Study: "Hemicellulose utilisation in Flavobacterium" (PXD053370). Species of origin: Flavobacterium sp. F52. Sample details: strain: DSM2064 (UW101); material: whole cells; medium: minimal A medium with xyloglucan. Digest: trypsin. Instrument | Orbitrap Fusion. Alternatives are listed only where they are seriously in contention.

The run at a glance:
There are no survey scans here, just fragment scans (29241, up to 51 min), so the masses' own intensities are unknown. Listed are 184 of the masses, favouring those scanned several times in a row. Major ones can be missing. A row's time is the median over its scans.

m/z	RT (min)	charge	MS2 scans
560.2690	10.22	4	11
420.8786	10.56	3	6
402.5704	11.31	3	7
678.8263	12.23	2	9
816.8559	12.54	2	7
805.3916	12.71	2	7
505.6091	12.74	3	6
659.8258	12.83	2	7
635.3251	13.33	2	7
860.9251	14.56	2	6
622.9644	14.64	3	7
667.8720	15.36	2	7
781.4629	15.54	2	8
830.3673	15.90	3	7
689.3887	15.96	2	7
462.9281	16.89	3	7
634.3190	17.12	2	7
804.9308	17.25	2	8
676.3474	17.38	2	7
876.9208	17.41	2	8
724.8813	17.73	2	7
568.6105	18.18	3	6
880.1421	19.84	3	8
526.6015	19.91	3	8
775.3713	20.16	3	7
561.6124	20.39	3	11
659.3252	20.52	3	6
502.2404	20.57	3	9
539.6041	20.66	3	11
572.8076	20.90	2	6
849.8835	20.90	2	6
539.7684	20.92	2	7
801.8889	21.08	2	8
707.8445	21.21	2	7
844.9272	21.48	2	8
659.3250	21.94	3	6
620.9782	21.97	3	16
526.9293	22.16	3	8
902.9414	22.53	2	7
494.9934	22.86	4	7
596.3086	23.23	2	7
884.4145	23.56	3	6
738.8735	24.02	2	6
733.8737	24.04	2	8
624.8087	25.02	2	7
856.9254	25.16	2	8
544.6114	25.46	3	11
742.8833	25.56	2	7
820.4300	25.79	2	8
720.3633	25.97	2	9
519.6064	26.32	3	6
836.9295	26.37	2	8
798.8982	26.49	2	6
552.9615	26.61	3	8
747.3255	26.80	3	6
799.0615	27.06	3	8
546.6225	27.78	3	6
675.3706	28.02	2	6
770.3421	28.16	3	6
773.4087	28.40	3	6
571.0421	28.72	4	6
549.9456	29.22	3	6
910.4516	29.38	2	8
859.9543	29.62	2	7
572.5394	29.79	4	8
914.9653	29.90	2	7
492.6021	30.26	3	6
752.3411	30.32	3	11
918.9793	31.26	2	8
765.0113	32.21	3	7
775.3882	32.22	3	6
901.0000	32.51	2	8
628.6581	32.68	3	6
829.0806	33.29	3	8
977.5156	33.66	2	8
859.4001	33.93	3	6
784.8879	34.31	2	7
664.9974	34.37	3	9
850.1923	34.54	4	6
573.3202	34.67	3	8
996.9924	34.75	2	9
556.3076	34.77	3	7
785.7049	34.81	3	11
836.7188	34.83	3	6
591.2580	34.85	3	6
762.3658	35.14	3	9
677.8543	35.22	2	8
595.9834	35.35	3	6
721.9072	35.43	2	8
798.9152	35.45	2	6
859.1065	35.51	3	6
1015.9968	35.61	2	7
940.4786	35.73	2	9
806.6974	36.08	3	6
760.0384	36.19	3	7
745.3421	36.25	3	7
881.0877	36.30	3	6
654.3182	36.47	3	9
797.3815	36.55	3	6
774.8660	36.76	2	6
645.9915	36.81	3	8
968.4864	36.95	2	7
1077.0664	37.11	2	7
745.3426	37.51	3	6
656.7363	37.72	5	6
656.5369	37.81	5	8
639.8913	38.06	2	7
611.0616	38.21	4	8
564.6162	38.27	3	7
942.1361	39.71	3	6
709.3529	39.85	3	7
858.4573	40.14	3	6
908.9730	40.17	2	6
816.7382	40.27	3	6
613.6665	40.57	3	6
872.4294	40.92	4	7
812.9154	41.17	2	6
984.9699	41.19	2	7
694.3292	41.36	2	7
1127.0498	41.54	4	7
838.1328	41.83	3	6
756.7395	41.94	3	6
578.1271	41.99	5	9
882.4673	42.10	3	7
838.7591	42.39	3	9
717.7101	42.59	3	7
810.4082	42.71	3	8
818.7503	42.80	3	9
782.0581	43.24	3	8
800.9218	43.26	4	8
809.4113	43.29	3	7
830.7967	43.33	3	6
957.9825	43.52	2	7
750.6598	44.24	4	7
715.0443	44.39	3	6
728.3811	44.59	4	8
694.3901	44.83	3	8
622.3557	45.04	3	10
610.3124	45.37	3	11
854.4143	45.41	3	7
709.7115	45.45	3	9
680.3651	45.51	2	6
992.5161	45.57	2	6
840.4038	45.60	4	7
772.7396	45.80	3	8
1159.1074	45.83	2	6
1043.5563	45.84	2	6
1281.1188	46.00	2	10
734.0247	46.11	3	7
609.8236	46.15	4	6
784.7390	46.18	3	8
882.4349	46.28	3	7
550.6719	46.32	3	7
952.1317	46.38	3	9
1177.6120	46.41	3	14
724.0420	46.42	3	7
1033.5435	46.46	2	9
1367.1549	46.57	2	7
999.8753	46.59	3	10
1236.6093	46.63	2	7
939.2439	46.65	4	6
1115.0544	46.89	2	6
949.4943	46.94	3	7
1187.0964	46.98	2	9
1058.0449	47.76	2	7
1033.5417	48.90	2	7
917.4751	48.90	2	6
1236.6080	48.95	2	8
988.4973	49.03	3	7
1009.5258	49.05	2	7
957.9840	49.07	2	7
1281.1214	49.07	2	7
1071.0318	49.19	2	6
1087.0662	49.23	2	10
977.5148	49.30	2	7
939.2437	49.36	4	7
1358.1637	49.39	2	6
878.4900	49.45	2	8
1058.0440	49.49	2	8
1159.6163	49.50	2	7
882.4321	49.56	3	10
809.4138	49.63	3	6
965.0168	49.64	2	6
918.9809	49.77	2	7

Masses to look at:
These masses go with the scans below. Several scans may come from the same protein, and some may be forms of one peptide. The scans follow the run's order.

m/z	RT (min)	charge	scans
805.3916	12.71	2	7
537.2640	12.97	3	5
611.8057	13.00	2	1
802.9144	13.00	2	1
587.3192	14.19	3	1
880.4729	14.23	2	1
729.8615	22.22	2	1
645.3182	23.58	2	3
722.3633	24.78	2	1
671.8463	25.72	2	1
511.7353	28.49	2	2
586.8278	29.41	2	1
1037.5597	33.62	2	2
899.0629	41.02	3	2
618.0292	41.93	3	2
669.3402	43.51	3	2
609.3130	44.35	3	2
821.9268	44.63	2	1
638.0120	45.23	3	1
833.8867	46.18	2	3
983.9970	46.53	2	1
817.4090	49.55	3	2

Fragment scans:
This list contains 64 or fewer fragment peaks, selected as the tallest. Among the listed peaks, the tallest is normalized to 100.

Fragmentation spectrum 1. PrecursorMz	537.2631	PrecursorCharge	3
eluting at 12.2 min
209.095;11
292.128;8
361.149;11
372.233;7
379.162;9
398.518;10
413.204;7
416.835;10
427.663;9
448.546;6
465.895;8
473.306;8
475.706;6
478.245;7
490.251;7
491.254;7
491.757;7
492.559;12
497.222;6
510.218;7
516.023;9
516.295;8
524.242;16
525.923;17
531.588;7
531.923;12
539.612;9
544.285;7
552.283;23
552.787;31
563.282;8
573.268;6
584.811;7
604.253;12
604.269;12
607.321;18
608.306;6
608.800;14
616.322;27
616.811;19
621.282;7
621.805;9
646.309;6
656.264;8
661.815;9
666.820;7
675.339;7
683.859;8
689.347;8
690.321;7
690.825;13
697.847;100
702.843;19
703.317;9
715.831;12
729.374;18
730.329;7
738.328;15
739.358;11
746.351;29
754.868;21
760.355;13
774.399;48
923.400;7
Fragment assignments: 697.847 -> y12 2+ | 774.399 -> y7 | 552.787 -> y10 2+ iso1 | 746.351 -> y13-NH3 2+ | 616.322 -> y11 2+ | 552.283 -> y10 2+ | 754.868 -> y13 2+ | 607.321 -> y11-H2O 2+ | 531.923 -> p-NH3 3+ iso1 | 361.149 -> b3-H2O | 379.162 -> b3 | 473.306 -> y4 | 689.347 -> y12-NH3 2+ | 531.588 -> p-NH3 3+
Likeliest peptide: TNYQNSKDGEIVNK (prob. 90%)
Source protein: Uncharacterized protein (NU08_0767, A0A444W259, Flavobacterium anhuiense)

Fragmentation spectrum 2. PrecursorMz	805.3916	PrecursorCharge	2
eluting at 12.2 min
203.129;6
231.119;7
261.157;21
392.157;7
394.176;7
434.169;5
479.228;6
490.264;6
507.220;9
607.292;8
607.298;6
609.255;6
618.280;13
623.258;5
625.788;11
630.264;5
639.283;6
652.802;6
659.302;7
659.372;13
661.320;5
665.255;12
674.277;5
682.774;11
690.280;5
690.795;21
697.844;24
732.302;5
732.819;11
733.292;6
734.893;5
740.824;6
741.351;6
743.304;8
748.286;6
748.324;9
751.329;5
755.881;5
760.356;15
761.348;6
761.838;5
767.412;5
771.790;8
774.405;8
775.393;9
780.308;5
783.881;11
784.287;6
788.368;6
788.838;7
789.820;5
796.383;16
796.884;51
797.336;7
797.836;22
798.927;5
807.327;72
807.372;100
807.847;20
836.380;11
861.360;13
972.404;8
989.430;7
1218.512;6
Fragment assignments: 796.884 -> p-NH3 2+ | 697.844 -> y12 2+ | 261.157 -> y2 | 796.383 -> p-H2O 2+ | 659.372 -> y6 | 836.380 -> b7 | 625.788 -> b11 2+ | 507.220 -> b4 | 774.405 -> y7 | 479.228 -> a4 | 690.280 -> b6-H2O
Likeliest peptide: TNYQNSKDGEIVNK (prob. 90%)
Source protein: Uncharacterized protein (NU08_0767, A0A444W259, Flavobacterium anhuiense)

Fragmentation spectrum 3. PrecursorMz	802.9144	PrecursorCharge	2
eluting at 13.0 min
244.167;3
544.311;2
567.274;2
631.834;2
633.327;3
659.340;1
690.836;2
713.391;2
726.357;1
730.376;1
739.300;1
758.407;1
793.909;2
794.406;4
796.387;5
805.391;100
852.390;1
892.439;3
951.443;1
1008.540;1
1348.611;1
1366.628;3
Fragment assignments: 794.406 -> p-NH3 2+ | 892.439 -> y7 | 631.834 -> y10 2+ | 567.274 -> y4 | 713.391 -> b6 | 793.909 -> p-H2O 2+
Likeliest peptide: NIDNKKPIDYQEK (prob. 90%)

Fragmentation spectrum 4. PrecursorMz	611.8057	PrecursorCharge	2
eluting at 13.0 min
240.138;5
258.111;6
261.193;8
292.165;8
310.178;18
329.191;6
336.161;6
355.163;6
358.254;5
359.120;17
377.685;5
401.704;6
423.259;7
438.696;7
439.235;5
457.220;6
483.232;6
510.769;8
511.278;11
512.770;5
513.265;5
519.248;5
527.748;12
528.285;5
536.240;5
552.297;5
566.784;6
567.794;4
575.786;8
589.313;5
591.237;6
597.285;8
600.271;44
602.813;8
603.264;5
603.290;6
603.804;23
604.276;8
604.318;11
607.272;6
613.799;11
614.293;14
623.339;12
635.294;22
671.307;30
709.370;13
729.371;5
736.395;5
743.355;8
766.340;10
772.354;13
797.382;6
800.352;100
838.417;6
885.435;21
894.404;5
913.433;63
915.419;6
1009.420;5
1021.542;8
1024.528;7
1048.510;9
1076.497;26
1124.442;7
Fragment assignments: 800.352 -> b7 | 913.433 -> b8 | 600.271 -> b5 | 671.307 -> b6 | 1076.497 -> b9 | 885.435 -> a8 | 310.178 -> y2 | 772.354 -> a7 | 623.339 -> y5 | 292.165 -> y2-H2O | 423.259 -> y3 | 336.161 -> b6 2+ | 603.290 -> p-NH3 2+ | 329.191 -> a3 | 457.220 -> b8 2+ | 552.297 -> y4
Likeliest peptide: RAEQDAELYK (prob. 99%)

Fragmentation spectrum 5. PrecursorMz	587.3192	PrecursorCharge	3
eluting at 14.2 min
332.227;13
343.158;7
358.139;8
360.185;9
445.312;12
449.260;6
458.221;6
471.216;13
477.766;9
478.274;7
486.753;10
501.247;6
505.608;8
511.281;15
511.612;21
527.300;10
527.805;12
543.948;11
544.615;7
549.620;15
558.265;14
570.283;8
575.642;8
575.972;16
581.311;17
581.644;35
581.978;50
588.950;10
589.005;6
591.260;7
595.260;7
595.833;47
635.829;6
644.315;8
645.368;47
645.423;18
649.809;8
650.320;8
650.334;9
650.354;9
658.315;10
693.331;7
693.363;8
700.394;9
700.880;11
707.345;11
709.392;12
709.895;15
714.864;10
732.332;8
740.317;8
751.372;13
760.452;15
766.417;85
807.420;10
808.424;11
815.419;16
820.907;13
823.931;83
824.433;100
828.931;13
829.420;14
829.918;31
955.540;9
Fragment assignments: 824.433 -> y15 2+ iso1 | 766.417 -> y14 2+ | 823.931 -> y15 2+ | 581.978 -> p-NH3 3+ iso1 | 595.833 -> y11 2+ | 645.368 -> y12 2+ | 581.644 -> p-NH3 3+ | 511.612 -> y14 3+ iso1 | 645.423 -> y6 | 581.311 -> p-H2O 3+ | 815.419 -> y15-NH3 2+ | 511.281 -> y14 3+ | 760.452 -> y7 | 549.620 -> y15 3+ | 709.895 -> y13 2+ iso1 | 558.265 -> b10 2+ | 332.227 -> y3 | 471.216 -> b4 | 527.805 -> y10 2+ iso1 | 709.392 -> y13 2+ | 445.312 -> y4 | 700.880 -> y13-NH3 2+ | 707.345 -> b6 | 527.300 -> y10 2+ | 807.420 -> b15 2+ | 658.315 -> b12 2+ | 714.864 -> b13 2+ | 700.394 -> y13-H2O 2+ | 477.766 -> y9 2+ | 570.283 -> b5 | 649.809 -> b12-NH3 2+ | 343.158 -> b3 | 449.260 -> y8 2+
Likeliest peptide: LDNQVHVGHDTVIGKK (prob. 99%)
Source protein: UDP-3-O-[3-hydroxymyristoyl] glucosamine N-acyltransferase (SAMN02927916_2070, A0ABY0LNJ7, Flavobacterium anhuiense)

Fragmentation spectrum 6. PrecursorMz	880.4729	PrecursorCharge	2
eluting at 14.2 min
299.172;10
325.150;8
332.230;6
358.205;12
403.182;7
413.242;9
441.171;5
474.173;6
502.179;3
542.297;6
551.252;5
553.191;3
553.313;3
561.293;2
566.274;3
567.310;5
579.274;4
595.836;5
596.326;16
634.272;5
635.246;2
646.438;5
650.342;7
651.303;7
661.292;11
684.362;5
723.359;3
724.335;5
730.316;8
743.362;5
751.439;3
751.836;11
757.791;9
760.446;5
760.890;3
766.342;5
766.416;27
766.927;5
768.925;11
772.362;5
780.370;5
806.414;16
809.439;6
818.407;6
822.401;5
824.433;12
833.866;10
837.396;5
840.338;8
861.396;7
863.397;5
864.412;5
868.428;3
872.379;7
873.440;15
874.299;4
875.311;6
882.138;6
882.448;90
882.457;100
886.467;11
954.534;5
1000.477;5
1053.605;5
Same neutral mass as scan 5, at another charge and at about the same time. The peaks in common include scan 5's y3, y7, y11 2+ and y14 2+.
Fragment assignments: 766.416 -> y14 2+ | 806.414 -> b7 | 325.150 -> b3-H2O | 332.230 -> y3 | 743.362 -> b14 2+ | 1000.477 -> b9 | 595.836 -> y11 2+ | 760.446 -> y7 | 954.534 -> y9 | 1053.605 -> y10
Likeliest peptide: LDNQVHVGHDTVIGKK (prob. 90%)
Source protein: UDP-3-O-[3-hydroxymyristoyl] glucosamine N-acyltransferase (SAMN02927916_2070, A0ABY0LNJ7, Flavobacterium anhuiense)

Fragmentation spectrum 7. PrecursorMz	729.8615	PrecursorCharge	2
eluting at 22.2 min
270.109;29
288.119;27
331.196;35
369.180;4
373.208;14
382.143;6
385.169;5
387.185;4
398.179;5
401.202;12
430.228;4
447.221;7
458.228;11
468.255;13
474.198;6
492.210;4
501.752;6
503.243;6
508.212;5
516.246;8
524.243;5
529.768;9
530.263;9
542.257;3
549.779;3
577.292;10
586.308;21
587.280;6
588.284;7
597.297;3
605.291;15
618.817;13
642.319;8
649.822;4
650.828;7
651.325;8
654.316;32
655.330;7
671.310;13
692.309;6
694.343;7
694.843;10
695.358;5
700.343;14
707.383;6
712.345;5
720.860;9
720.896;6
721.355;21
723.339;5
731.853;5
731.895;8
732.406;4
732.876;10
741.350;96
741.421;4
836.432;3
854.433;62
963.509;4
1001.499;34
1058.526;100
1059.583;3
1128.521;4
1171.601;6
Fragment assignments: 1058.526 -> y10 | 741.350 -> y7 | 854.433 -> y8 | 331.196 -> y3 | 1001.499 -> y9 | 654.316 -> y6 | 270.109 -> b3-H2O | 288.119 -> b3 | 586.308 -> y11 2+ | 721.355 -> p-NH3 2+ | 605.291 -> b6 | 373.208 -> a4 | 468.255 -> y4 | 401.202 -> b4 | 458.228 -> b5 | 577.292 -> a6 | 694.843 -> y13 2+ iso1 | 720.860 -> p-H2O 2+ | 529.768 -> y10 2+ | 651.325 -> y12 2+ iso1 | 642.319 -> y12-NH3 2+ | 447.221 -> internal-EIGF | 694.343 -> y13 2+ | 650.828 -> y12 2+ | 1171.601 -> y11 | 587.280 -> b6-H2O | 723.339 -> y7-H2O | 430.228 -> a5 | 1128.521 -> b11 | 387.185 -> internal-SEIG | 597.297 -> y5 | 836.432 -> y8-H2O
Likeliest peptide: ASEIGFISGEHPSK (prob. 99%)

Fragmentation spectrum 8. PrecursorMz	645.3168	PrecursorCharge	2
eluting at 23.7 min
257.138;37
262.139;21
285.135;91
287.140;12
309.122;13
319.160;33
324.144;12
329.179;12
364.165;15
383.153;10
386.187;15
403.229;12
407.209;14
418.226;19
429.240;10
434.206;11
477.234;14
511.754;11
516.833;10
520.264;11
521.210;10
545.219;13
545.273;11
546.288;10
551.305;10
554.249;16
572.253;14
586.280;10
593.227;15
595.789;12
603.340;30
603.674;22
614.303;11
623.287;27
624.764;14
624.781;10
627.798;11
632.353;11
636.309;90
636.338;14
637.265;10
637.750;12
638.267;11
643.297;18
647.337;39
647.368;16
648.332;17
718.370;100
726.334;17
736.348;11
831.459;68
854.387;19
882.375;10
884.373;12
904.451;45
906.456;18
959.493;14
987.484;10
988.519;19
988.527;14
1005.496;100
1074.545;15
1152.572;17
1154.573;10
Fragment assignments: 1005.496 -> y9 | 718.370 -> y7 | 285.135 -> b2 | 636.309 -> p-H2O 2+ | 904.451 -> y8 | 647.337 -> y6 | 257.138 -> a2 | 319.160 -> y3 | 262.139 -> y2 | 418.226 -> y4 | 854.387 -> b7-H2O | 643.297 -> b5 | 726.334 -> b6-H2O | 1152.572 -> y10 | 554.249 -> b4-H2O | 386.187 -> b3 | 572.253 -> b4 | 477.234 -> b8-H2O 2+ | 329.179 -> internal-TQV | 546.288 -> y5 | 987.484 -> y9-H2O
Likeliest peptide: HFTWATQVGDK (prob. 99%)

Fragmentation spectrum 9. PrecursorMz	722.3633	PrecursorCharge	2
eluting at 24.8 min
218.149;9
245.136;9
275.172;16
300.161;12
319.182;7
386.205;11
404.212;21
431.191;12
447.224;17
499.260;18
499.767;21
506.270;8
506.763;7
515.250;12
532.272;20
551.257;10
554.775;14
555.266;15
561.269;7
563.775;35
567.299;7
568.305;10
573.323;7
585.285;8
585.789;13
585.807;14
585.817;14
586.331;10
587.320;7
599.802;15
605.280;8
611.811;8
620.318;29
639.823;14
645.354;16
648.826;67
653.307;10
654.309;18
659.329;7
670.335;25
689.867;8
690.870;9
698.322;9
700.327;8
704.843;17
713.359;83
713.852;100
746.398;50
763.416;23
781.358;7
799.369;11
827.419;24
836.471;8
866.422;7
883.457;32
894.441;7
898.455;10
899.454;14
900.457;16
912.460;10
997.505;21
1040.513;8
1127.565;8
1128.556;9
Fragment assignments: 713.852 -> p-NH3 2+ | 713.359 -> p-H2O 2+ | 648.826 -> y12 2+ | 746.398 -> y7 | 563.775 -> y10 2+ | 883.457 -> y8 | 620.318 -> y11 2+ | 404.212 -> y4 | 997.505 -> y9 | 532.272 -> y5 | 499.260 -> y9 2+ | 447.224 -> b4 | 645.354 -> y6 | 275.172 -> y3 | 555.266 -> y10-NH3 2+ | 639.823 -> y12-H2O 2+ | 554.775 -> y10-H2O 2+ | 515.250 -> y5-NH3 | 799.369 -> b7 | 386.205 -> y4-H2O | 912.460 -> b8 | 698.322 -> b6 | 218.149 -> y2 | 585.285 -> b10 2+ | 605.280 -> b11-NH3 2+ | 611.811 -> y11-NH3 2+ | 1040.513 -> b9 | 561.269 -> b5 | 894.441 -> b8-H2O | 866.422 -> y8-NH3 | 781.358 -> b7-H2O
Likeliest peptide: FGLENHTIQEGAK (prob. 99%)

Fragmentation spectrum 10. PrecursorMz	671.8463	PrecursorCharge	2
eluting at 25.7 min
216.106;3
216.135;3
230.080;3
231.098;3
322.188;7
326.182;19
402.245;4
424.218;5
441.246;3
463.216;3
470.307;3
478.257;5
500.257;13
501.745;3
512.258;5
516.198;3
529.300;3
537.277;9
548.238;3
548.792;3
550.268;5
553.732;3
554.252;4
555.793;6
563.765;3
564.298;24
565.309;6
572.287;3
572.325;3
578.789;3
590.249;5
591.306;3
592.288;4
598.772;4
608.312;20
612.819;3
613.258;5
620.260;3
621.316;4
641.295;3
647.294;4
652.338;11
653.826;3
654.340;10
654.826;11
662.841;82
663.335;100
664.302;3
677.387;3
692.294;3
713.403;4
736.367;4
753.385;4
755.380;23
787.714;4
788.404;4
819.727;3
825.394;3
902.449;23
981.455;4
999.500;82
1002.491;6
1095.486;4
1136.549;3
Fragment assignments: 663.335 -> p-NH3 2+ | 999.500 -> y8 | 662.841 -> p-H2O 2+ | 564.298 -> y9 2+ | 755.380 -> y6 | 902.449 -> y7 | 608.312 -> y5 | 326.182 -> b3-H2O | 500.257 -> y8 2+ | 537.277 -> y4 | 322.188 -> y2 | 555.793 -> y9-NH3 2+ | 550.268 -> internal-PFFAS | 424.218 -> b4-NH3 | 788.404 -> b7-H2O | 216.135 -> internal-SK | 441.246 -> b4
Likeliest peptide: QSKPFFASQFR (prob. 99%)
Source protein: SusC-like TonB-dependent receptor (NU08_1765, A0A444W0Q7, Flavobacterium anhuiense)

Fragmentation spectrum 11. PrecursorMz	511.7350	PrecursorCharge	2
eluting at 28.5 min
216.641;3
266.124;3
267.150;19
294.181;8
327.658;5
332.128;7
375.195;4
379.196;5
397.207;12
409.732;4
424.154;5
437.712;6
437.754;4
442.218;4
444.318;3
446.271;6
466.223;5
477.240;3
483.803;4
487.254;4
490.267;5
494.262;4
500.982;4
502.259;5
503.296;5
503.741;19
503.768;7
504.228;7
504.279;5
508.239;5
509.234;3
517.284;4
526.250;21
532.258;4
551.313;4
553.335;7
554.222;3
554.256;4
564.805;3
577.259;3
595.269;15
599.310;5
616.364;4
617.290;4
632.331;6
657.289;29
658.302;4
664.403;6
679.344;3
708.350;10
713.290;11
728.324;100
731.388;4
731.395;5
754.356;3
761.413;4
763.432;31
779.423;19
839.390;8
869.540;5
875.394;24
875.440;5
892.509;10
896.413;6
Fragment assignments: 728.324 -> y6 | 657.289 -> y5 | 875.394 -> y7 | 526.250 -> y4 | 267.150 -> a2 | 397.207 -> y3 | 332.128 -> internal-AME | 508.239 -> y4-H2O | 424.154 -> internal-MEY | 379.196 -> y3-H2O
Likeliest peptide: FFAMEYSK (prob. 99%)

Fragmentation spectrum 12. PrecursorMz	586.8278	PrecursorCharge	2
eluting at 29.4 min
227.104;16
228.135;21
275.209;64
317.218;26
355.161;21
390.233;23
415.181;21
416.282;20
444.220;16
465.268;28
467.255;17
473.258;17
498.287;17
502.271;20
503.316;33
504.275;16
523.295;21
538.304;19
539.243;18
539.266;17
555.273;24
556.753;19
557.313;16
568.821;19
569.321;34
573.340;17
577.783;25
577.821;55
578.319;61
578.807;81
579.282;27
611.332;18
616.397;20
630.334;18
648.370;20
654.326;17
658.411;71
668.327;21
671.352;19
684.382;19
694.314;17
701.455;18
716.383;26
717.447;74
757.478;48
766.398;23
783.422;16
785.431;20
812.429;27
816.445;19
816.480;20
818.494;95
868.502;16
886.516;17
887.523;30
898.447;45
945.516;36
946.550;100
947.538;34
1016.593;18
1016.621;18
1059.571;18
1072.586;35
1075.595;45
Fragment assignments: 946.550 -> y8 | 818.494 -> y7 | 717.447 -> y6 | 275.209 -> y2 | 578.319 -> p-NH3 2+ | 577.821 -> p-H2O 2+ | 898.447 -> b8 | 1075.595 -> y9 | 503.316 -> y4 | 465.268 -> y8-NH3 2+ | 390.233 -> y3 | 766.398 -> b7-NH3 | 355.161 -> b3 | 616.397 -> y5 | 538.304 -> y9 2+ | 539.243 -> b5-H2O | 783.422 -> b7 | 227.104 -> b2
Likeliest peptide: PEQTTLLDKK (prob. 99%)
Source protein: Peptidyl-dipeptidase Dcp (SAMN02927916_3538, A0ABY0LZG6, Flavobacterium anhuiense)

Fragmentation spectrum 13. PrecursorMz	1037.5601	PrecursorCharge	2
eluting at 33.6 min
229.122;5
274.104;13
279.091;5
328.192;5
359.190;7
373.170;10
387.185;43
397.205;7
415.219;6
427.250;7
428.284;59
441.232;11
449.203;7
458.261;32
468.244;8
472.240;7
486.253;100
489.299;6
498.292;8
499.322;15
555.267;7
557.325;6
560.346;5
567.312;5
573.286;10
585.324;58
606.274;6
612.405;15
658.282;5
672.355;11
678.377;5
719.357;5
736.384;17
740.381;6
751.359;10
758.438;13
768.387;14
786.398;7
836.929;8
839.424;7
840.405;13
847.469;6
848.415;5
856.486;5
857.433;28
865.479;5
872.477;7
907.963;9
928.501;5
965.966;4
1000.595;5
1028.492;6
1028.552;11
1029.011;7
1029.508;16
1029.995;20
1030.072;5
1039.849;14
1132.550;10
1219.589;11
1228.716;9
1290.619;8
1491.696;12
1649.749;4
Fragment assignments: 857.433 -> b15 2+ | 758.438 -> y7 | 1028.552 -> p-H2O 2+ | 907.963 -> b16 2+ | 872.477 -> y8 | 606.274 -> b5 | 847.469 -> y15-NH3 2+ | 557.325 -> y10 2+ | 489.299 -> y4 | 678.377 -> y12 2+ | 560.346 -> y5 | 719.357 -> b6
Likeliest peptide: AYEEILQNIKNPTAQTLK (prob. 90%)

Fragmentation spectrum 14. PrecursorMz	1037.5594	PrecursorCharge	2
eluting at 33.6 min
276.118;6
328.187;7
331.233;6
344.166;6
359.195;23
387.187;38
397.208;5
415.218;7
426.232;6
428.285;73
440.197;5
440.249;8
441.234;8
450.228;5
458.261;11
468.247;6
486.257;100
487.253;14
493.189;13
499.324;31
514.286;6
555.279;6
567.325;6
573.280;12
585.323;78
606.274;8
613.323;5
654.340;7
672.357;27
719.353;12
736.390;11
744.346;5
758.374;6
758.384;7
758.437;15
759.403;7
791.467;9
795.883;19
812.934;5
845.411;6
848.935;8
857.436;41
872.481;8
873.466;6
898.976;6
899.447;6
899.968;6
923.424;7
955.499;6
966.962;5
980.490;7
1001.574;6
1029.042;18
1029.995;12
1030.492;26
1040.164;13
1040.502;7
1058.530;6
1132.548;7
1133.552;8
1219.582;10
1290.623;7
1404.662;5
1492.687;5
Same precursor as scan 13 and at about the same time. Shared peaks include scan 13's b5, b6, b15 2+, y7 and y8.
Fragment assignments: 857.436 -> b15 2+ | 1029.042 -> p-NH3 2+ | 758.437 -> y7 | 493.189 -> b4 | 719.353 -> b6 | 791.467 -> y14 2+ | 872.481 -> y8 | 848.935 -> b15-NH3 2+ | 606.274 -> b5 | 955.499 -> b17-H2O 2+ | 899.447 -> b16-NH3 2+
Likeliest peptide: AYEEILQNIKNPTAQTLK (prob. 90%)

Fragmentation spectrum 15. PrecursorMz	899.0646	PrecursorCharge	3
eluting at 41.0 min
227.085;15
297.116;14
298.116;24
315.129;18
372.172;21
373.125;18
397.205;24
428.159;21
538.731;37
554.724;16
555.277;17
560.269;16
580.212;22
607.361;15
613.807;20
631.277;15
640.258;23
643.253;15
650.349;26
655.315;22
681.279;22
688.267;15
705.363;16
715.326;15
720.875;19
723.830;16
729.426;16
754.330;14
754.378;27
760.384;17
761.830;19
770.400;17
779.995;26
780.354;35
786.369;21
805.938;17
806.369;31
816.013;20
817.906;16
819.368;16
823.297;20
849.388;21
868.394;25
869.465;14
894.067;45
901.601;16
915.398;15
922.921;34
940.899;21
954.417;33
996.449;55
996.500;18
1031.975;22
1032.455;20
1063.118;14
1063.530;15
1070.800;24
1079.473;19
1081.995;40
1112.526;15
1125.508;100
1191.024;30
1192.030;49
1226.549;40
Fragment assignments: 1125.508 -> y20 2+ | 1081.995 -> y19 2+ | 1226.549 -> y22 2+ | 538.731 -> b10 2+ | 780.354 -> y6 | 954.417 -> y8 | 1191.024 -> y21 2+ | 397.205 -> y3 | 428.159 -> b4-H2O | 315.129 -> b3 | 560.269 -> y4 | 723.830 -> b13-H2O 2+ | 688.267 -> b7-NH3 | 297.116 -> b3-H2O
Likeliest peptide: ENAMSTAFSHIFQGGYSSGYYSYK (prob. 90%)
Source protein: Peptidyl-dipeptidase Dcp (SAMN02927916_3538, A0ABY0LZG6, Flavobacterium anhuiense)

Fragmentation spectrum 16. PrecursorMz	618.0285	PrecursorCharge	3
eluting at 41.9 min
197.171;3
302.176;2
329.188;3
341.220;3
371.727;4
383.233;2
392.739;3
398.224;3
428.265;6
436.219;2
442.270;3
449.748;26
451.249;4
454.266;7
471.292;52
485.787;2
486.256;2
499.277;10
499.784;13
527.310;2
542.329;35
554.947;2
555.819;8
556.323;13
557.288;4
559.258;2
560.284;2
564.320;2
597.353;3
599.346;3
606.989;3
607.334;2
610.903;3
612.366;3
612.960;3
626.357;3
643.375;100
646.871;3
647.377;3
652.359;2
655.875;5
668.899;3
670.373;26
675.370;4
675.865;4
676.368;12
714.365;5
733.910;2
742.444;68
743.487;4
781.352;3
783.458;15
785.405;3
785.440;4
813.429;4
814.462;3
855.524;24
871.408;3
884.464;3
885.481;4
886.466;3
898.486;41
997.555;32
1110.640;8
Fragment assignments: 643.375 -> y6 | 742.444 -> y7 | 471.292 -> y4 | 898.486 -> b8 | 542.329 -> y5 | 997.555 -> b9 | 670.373 -> b6 | 449.748 -> b8 2+ | 855.524 -> y8 | 783.458 -> b7 | 499.277 -> b9 2+ | 555.819 -> b10 2+ | 1110.640 -> b10 | 454.266 -> y4-NH3 | 428.265 -> y8 2+ | 655.875 -> b12 2+ | 371.727 -> y7 2+ | 557.288 -> b5 | 647.377 -> b12-NH3 2+ | 646.871 -> b12-H2O 2+ | 612.366 -> p-NH3 3+ | 442.270 -> b4 | 626.357 -> y6-NH3 | 383.233 -> b7-H2O 2+ | 652.359 -> b6-H2O | 486.256 -> internal-LKED
Likeliest peptide: ALKEDLIDVLVTAPINK (prob. 99%)

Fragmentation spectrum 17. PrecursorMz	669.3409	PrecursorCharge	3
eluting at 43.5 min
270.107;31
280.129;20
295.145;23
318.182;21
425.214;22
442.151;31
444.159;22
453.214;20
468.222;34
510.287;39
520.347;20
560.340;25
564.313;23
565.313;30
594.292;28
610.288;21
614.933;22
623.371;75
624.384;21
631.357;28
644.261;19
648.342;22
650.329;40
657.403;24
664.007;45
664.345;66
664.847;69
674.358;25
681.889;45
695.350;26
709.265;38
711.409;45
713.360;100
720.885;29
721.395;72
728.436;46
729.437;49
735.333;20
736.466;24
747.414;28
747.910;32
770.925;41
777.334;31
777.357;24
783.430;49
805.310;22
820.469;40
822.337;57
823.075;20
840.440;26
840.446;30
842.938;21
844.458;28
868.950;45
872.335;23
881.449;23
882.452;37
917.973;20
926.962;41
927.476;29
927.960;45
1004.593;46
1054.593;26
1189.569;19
Fragment assignments: 1004.593 -> y8 | 681.889 -> y12 2+ | 868.950 -> y16 2+ | 820.469 -> y6 | 650.329 -> y18 3+ | 747.910 -> y13 2+ iso1 | 270.107 -> b3 | 442.151 -> b5 | 840.446 -> y15 2+ | 747.414 -> y13 2+ | 657.403 -> y5 | 520.347 -> y4
Likeliest peptide: GPDGDAMGSTLALYHFLLK (prob. 99%)
Source protein: Bifunctional oligoribonuclease and PAP phosphatase NrnA (nrnA, A0AAC9CWR1, Flavobacterium anhuiense)

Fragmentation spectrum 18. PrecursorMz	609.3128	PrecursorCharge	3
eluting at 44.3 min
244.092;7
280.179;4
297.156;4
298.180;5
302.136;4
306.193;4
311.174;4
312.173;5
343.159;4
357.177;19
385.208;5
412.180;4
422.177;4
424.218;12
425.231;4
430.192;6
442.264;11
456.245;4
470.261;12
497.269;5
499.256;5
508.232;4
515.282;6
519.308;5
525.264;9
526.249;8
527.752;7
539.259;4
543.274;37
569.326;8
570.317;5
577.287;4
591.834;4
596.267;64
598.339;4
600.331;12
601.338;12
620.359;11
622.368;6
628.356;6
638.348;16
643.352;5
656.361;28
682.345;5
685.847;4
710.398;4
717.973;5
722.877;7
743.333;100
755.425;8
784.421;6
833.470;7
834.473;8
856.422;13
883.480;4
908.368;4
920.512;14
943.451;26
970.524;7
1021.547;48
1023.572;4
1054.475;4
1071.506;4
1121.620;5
Fragment assignments: 743.333 -> y6 | 596.267 -> y5 | 543.274 -> b5 | 656.361 -> b6 | 943.451 -> y8 | 357.177 -> internal-DQL | 638.348 -> b6-H2O | 856.422 -> y7 | 424.218 -> y3 | 470.261 -> internal-DQLI | 525.264 -> b5-H2O | 755.425 -> b7 | 526.249 -> b5-NH3 | 970.524 -> b9 | 244.092 -> internal-DQ | 527.752 -> y9-NH3 2+ | 430.192 -> b4 | 515.282 -> a5 | 302.136 -> b3 | 412.180 -> b4-H2O | 456.245 -> internal-VDQL | 1054.475 -> y9-NH3 | 577.287 -> y10-NH3 2+ | 343.159 -> internal-VDQ | 1071.506 -> y9 | 883.480 -> b8
Likeliest peptide: SVDQLIVQSLFGDNYK (prob. 99%)
Source protein: Uncharacterized protein (NU08_0767, A0A444W259, Flavobacterium anhuiense)

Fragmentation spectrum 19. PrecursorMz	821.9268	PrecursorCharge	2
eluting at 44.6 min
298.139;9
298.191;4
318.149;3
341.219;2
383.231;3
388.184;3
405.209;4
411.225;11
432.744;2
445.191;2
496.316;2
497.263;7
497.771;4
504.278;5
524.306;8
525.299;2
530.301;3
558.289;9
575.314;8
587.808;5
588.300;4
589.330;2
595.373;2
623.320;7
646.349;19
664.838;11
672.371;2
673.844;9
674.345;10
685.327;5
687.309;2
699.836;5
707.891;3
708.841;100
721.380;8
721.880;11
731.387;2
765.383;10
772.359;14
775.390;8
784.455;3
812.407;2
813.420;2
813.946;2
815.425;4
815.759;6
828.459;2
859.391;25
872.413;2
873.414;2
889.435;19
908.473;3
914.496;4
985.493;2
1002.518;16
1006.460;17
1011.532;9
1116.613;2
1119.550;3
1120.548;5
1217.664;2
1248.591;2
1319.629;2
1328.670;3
Fragment assignments: 708.841 -> y12 2+ | 859.391 -> y7 | 1006.460 -> y8 | 772.359 -> y6 | 411.225 -> internal-LPAE | 765.383 -> y13 2+ | 298.139 -> internal-PAE | 558.289 -> internal-PAELF | 524.306 -> b5 | 699.836 -> y12-H2O 2+ | 685.327 -> y5 | 1119.550 -> y9 | 784.455 -> b7 | 1248.591 -> y10 | 1319.629 -> y11
Likeliest peptide: ILPAELFSSSFFER (prob. 99%)

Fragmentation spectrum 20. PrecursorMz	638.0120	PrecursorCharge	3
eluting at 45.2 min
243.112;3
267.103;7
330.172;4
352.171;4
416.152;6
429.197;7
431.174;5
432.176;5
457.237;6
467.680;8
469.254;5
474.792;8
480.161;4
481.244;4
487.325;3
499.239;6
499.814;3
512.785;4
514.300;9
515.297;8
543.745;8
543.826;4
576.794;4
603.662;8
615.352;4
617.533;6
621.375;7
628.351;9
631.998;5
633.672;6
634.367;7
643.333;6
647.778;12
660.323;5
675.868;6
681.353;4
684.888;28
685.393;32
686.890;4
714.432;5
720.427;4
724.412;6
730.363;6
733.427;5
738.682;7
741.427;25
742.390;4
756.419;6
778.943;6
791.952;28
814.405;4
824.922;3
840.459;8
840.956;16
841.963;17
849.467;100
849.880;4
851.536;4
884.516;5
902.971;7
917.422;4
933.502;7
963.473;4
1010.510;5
Fragment assignments: 849.467 -> y14 2+ | 685.393 -> y11 2+ iso1 | 684.888 -> y11 2+ | 791.952 -> y13 2+ | 741.427 -> y12 2+ | 840.956 -> y14-NH3 2+ | 514.300 -> y4 | 628.351 -> y10 2+ | 840.459 -> y14-H2O 2+ | 643.333 -> b11 2+ | 756.419 -> y6 | 884.516 -> y7 | 1010.510 -> b9-H2O | 431.174 -> b4 | 631.998 -> p-H2O 3+
Likeliest peptide: DVDTILEEIKEIPELR (prob. 99%)

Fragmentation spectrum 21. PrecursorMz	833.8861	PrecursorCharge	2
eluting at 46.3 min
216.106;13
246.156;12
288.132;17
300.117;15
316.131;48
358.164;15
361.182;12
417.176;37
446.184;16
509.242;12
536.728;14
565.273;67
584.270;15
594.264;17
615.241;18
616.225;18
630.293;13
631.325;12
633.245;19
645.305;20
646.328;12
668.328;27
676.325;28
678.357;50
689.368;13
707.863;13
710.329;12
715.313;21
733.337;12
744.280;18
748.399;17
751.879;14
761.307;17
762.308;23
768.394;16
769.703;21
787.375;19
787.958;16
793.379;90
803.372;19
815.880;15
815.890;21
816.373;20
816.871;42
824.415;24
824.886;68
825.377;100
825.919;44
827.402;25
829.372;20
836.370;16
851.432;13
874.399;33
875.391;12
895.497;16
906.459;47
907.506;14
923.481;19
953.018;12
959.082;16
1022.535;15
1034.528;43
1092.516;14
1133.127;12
Fragment assignments: 825.377 -> p-NH3 2+ | 793.379 -> y7 | 824.886 -> p-H2O 2+ | 565.273 -> y5 | 678.357 -> y6 | 316.131 -> b2 | 906.459 -> y8 | 1034.528 -> y9 | 417.176 -> b3 | 874.399 -> b7 | 676.325 -> y12 2+ | 633.245 -> b5 | 744.280 -> b6-NH3 | 615.241 -> b5-H2O | 761.307 -> b6 | 288.132 -> a2 | 446.184 -> internal-TSEQ | 246.156 -> y2 | 361.182 -> y3
Likeliest peptide: WETSEQIDLGFDAR (prob. 99%)
Source protein: SusC-like TonB-dependent receptor (NU08_1765, A0A444W0Q7, Flavobacterium anhuiense)

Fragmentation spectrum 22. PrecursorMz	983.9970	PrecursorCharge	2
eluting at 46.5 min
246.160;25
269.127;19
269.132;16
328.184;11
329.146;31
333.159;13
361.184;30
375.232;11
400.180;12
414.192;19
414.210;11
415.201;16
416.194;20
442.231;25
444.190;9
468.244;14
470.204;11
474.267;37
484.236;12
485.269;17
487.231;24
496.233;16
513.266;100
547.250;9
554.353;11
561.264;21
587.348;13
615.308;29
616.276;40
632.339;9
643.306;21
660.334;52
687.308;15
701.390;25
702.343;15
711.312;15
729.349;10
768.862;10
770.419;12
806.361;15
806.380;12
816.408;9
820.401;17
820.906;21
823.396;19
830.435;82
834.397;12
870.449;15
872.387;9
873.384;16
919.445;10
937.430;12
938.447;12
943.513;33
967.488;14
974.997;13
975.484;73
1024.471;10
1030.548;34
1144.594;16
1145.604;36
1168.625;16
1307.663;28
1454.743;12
Fragment assignments: 513.266 -> b5 | 830.435 -> y7 | 975.484 -> p-NH3 2+ | 660.334 -> b6 | 474.267 -> y4 | 1030.548 -> y9 | 943.513 -> y8 | 329.146 -> internal-DVN | 361.184 -> y3 | 1307.663 -> y11 | 246.160 -> y2 | 701.390 -> y6 | 442.231 -> b4 | 820.906 -> y14 2+ iso1 | 643.306 -> b6-NH3 | 823.396 -> b7 | 820.401 -> y14 2+ | 485.269 -> a5 | 496.233 -> b5-NH3 | 1144.594 -> y10 | 974.997 -> p-H2O 2+ | 587.348 -> y5 | 400.180 -> internal-DVNA | 937.430 -> b8 | 1454.743 -> y12 | 806.380 -> b7-NH3 | 328.184 -> b3 | 919.445 -> b8-H2O | 1024.471 -> b9 | 632.339 -> a6
Likeliest peptide: LDVNAFYNSIENLIDAR (prob. 99%)

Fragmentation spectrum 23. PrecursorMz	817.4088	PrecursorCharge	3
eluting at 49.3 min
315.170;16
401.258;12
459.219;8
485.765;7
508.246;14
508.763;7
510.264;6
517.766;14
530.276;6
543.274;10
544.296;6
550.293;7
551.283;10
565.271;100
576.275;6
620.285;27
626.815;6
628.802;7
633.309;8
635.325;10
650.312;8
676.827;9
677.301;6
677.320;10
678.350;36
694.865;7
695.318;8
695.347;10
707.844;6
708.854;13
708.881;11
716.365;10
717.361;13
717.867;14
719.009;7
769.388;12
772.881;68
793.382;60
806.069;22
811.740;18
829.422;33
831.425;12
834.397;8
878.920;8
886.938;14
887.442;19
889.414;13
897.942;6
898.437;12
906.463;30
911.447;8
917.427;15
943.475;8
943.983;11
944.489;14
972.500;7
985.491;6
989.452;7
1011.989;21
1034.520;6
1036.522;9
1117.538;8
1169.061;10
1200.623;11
Compared with scan 21, the neutral mass is about 783.45 Da heavier. Shared peaks include scan 21's y5, y6, y7, y8 and y9. Moved by the same mass: scan 21's b3 to 1200.623 (b10 here).
Fragment assignments: 565.271 -> y5 | 772.881 -> b13 2+ | 793.382 -> y7 | 678.350 -> y6 | 829.422 -> b14 2+ | 906.463 -> y8 | 1011.989 -> y17 2+ | 887.442 -> b15 2+ iso1 | 811.740 -> p-NH3 3+ | 315.170 -> b3 | 508.246 -> y4 | 944.489 -> b16 2+ iso2 | 517.766 -> y9 2+ | 886.938 -> b15 2+ | 708.854 -> b12 2+ | 889.414 -> y15-NH3 2+ | 898.437 -> y15 2+ iso1 | 943.983 -> b16 2+ iso1 | 1200.623 -> b10 | 635.325 -> b11-H2O 2+ | 1169.061 -> y20 2+ | 543.274 -> b5 | 1036.522 -> b18-H2O 2+ | 943.475 -> b16 2+ | 508.763 -> y9-H2O 2+ | 550.293 -> b9 2+ | 485.765 -> b8 2+ | 1034.520 -> y9 | 897.942 -> y15 2+
Likeliest peptide: LSNLDLKWETSEQIDLGFDAR (prob. 99%)
Source protein: SusC-like TonB-dependent receptor (NU08_1765, A0A444W0Q7, Flavobacterium anhuiense)

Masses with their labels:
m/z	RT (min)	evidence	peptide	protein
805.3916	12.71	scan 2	TNYQNSKDGEIVNK	Uncharacterized protein (A0A444W259)
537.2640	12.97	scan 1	TNYQNSKDGEIVNK	Uncharacterized protein (A0A444W259)
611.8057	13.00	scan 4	RAEQDAELYK	-
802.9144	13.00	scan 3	NIDNKKPIDYQEK	-
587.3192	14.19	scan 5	LDNQVHVGHDTVIGKK	UDP-3-O-[3-hydroxymyristoyl] glucosamine N-acyltransferase (A0ABY0LNJ7)
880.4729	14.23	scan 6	LDNQVHVGHDTVIGKK	UDP-3-O-[3-hydroxymyristoyl] glucosamine N-acyltransferase (A0ABY0LNJ7)
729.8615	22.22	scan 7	ASEIGFISGEHPSK	-
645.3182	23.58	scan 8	HFTWATQVGDK	-
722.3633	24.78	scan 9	FGLENHTIQEGAK	-
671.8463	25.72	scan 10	QSKPFFASQFR	SusC-like TonB-dependent receptor (A0A444W0Q7)
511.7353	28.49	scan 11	FFAMEYSK	-
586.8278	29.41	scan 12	PEQTTLLDKK	Peptidyl-dipeptidase Dcp (A0ABY0LZG6)
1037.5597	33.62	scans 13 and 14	AYEEILQNIKNPTAQTLK	-
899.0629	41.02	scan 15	ENAMSTAFSHIFQGGYSSGYYSYK	Peptidyl-dipeptidase Dcp (A0ABY0LZG6)
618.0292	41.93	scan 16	ALKEDLIDVLVTAPINK	-
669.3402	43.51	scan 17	GPDGDAMGSTLALYHFLLK	nrnA
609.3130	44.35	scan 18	SVDQLIVQSLFGDNYK	Uncharacterized protein (A0A444W259)
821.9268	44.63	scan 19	ILPAELFSSSFFER	-
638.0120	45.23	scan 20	DVDTILEEIKEIPELR	-
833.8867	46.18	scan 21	WETSEQIDLGFDAR	SusC-like TonB-dependent receptor (A0A444W0Q7)
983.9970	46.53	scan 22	LDVNAFYNSIENLIDAR	-
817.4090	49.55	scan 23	LSNLDLKWETSEQIDLGFDAR	SusC-like TonB-dependent receptor (A0A444W0Q7)

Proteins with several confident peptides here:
- Scans 1, 2 and 18: 2 peptides of Uncharacterized protein (NU08_0767, A0A444W259, Flavobacterium anhuiense). These scans cover residues 33-46 and 201-216 of its 285 residues.
- Scans 10, 21 and 23: 3 peptides of SusC-like TonB-dependent receptor (NU08_1765, A0A444W0Q7, Flavobacterium anhuiense). These scans cover residues 664-684 and 954-964 of its 1019 residues.
- Scans 12 and 15: 2 peptides of Peptidyl-dipeptidase Dcp (SAMN02927916_3538, A0ABY0LZG6, Flavobacterium anhuiense). These scans cover residues 127-136 and 588-611 of its 675 residues.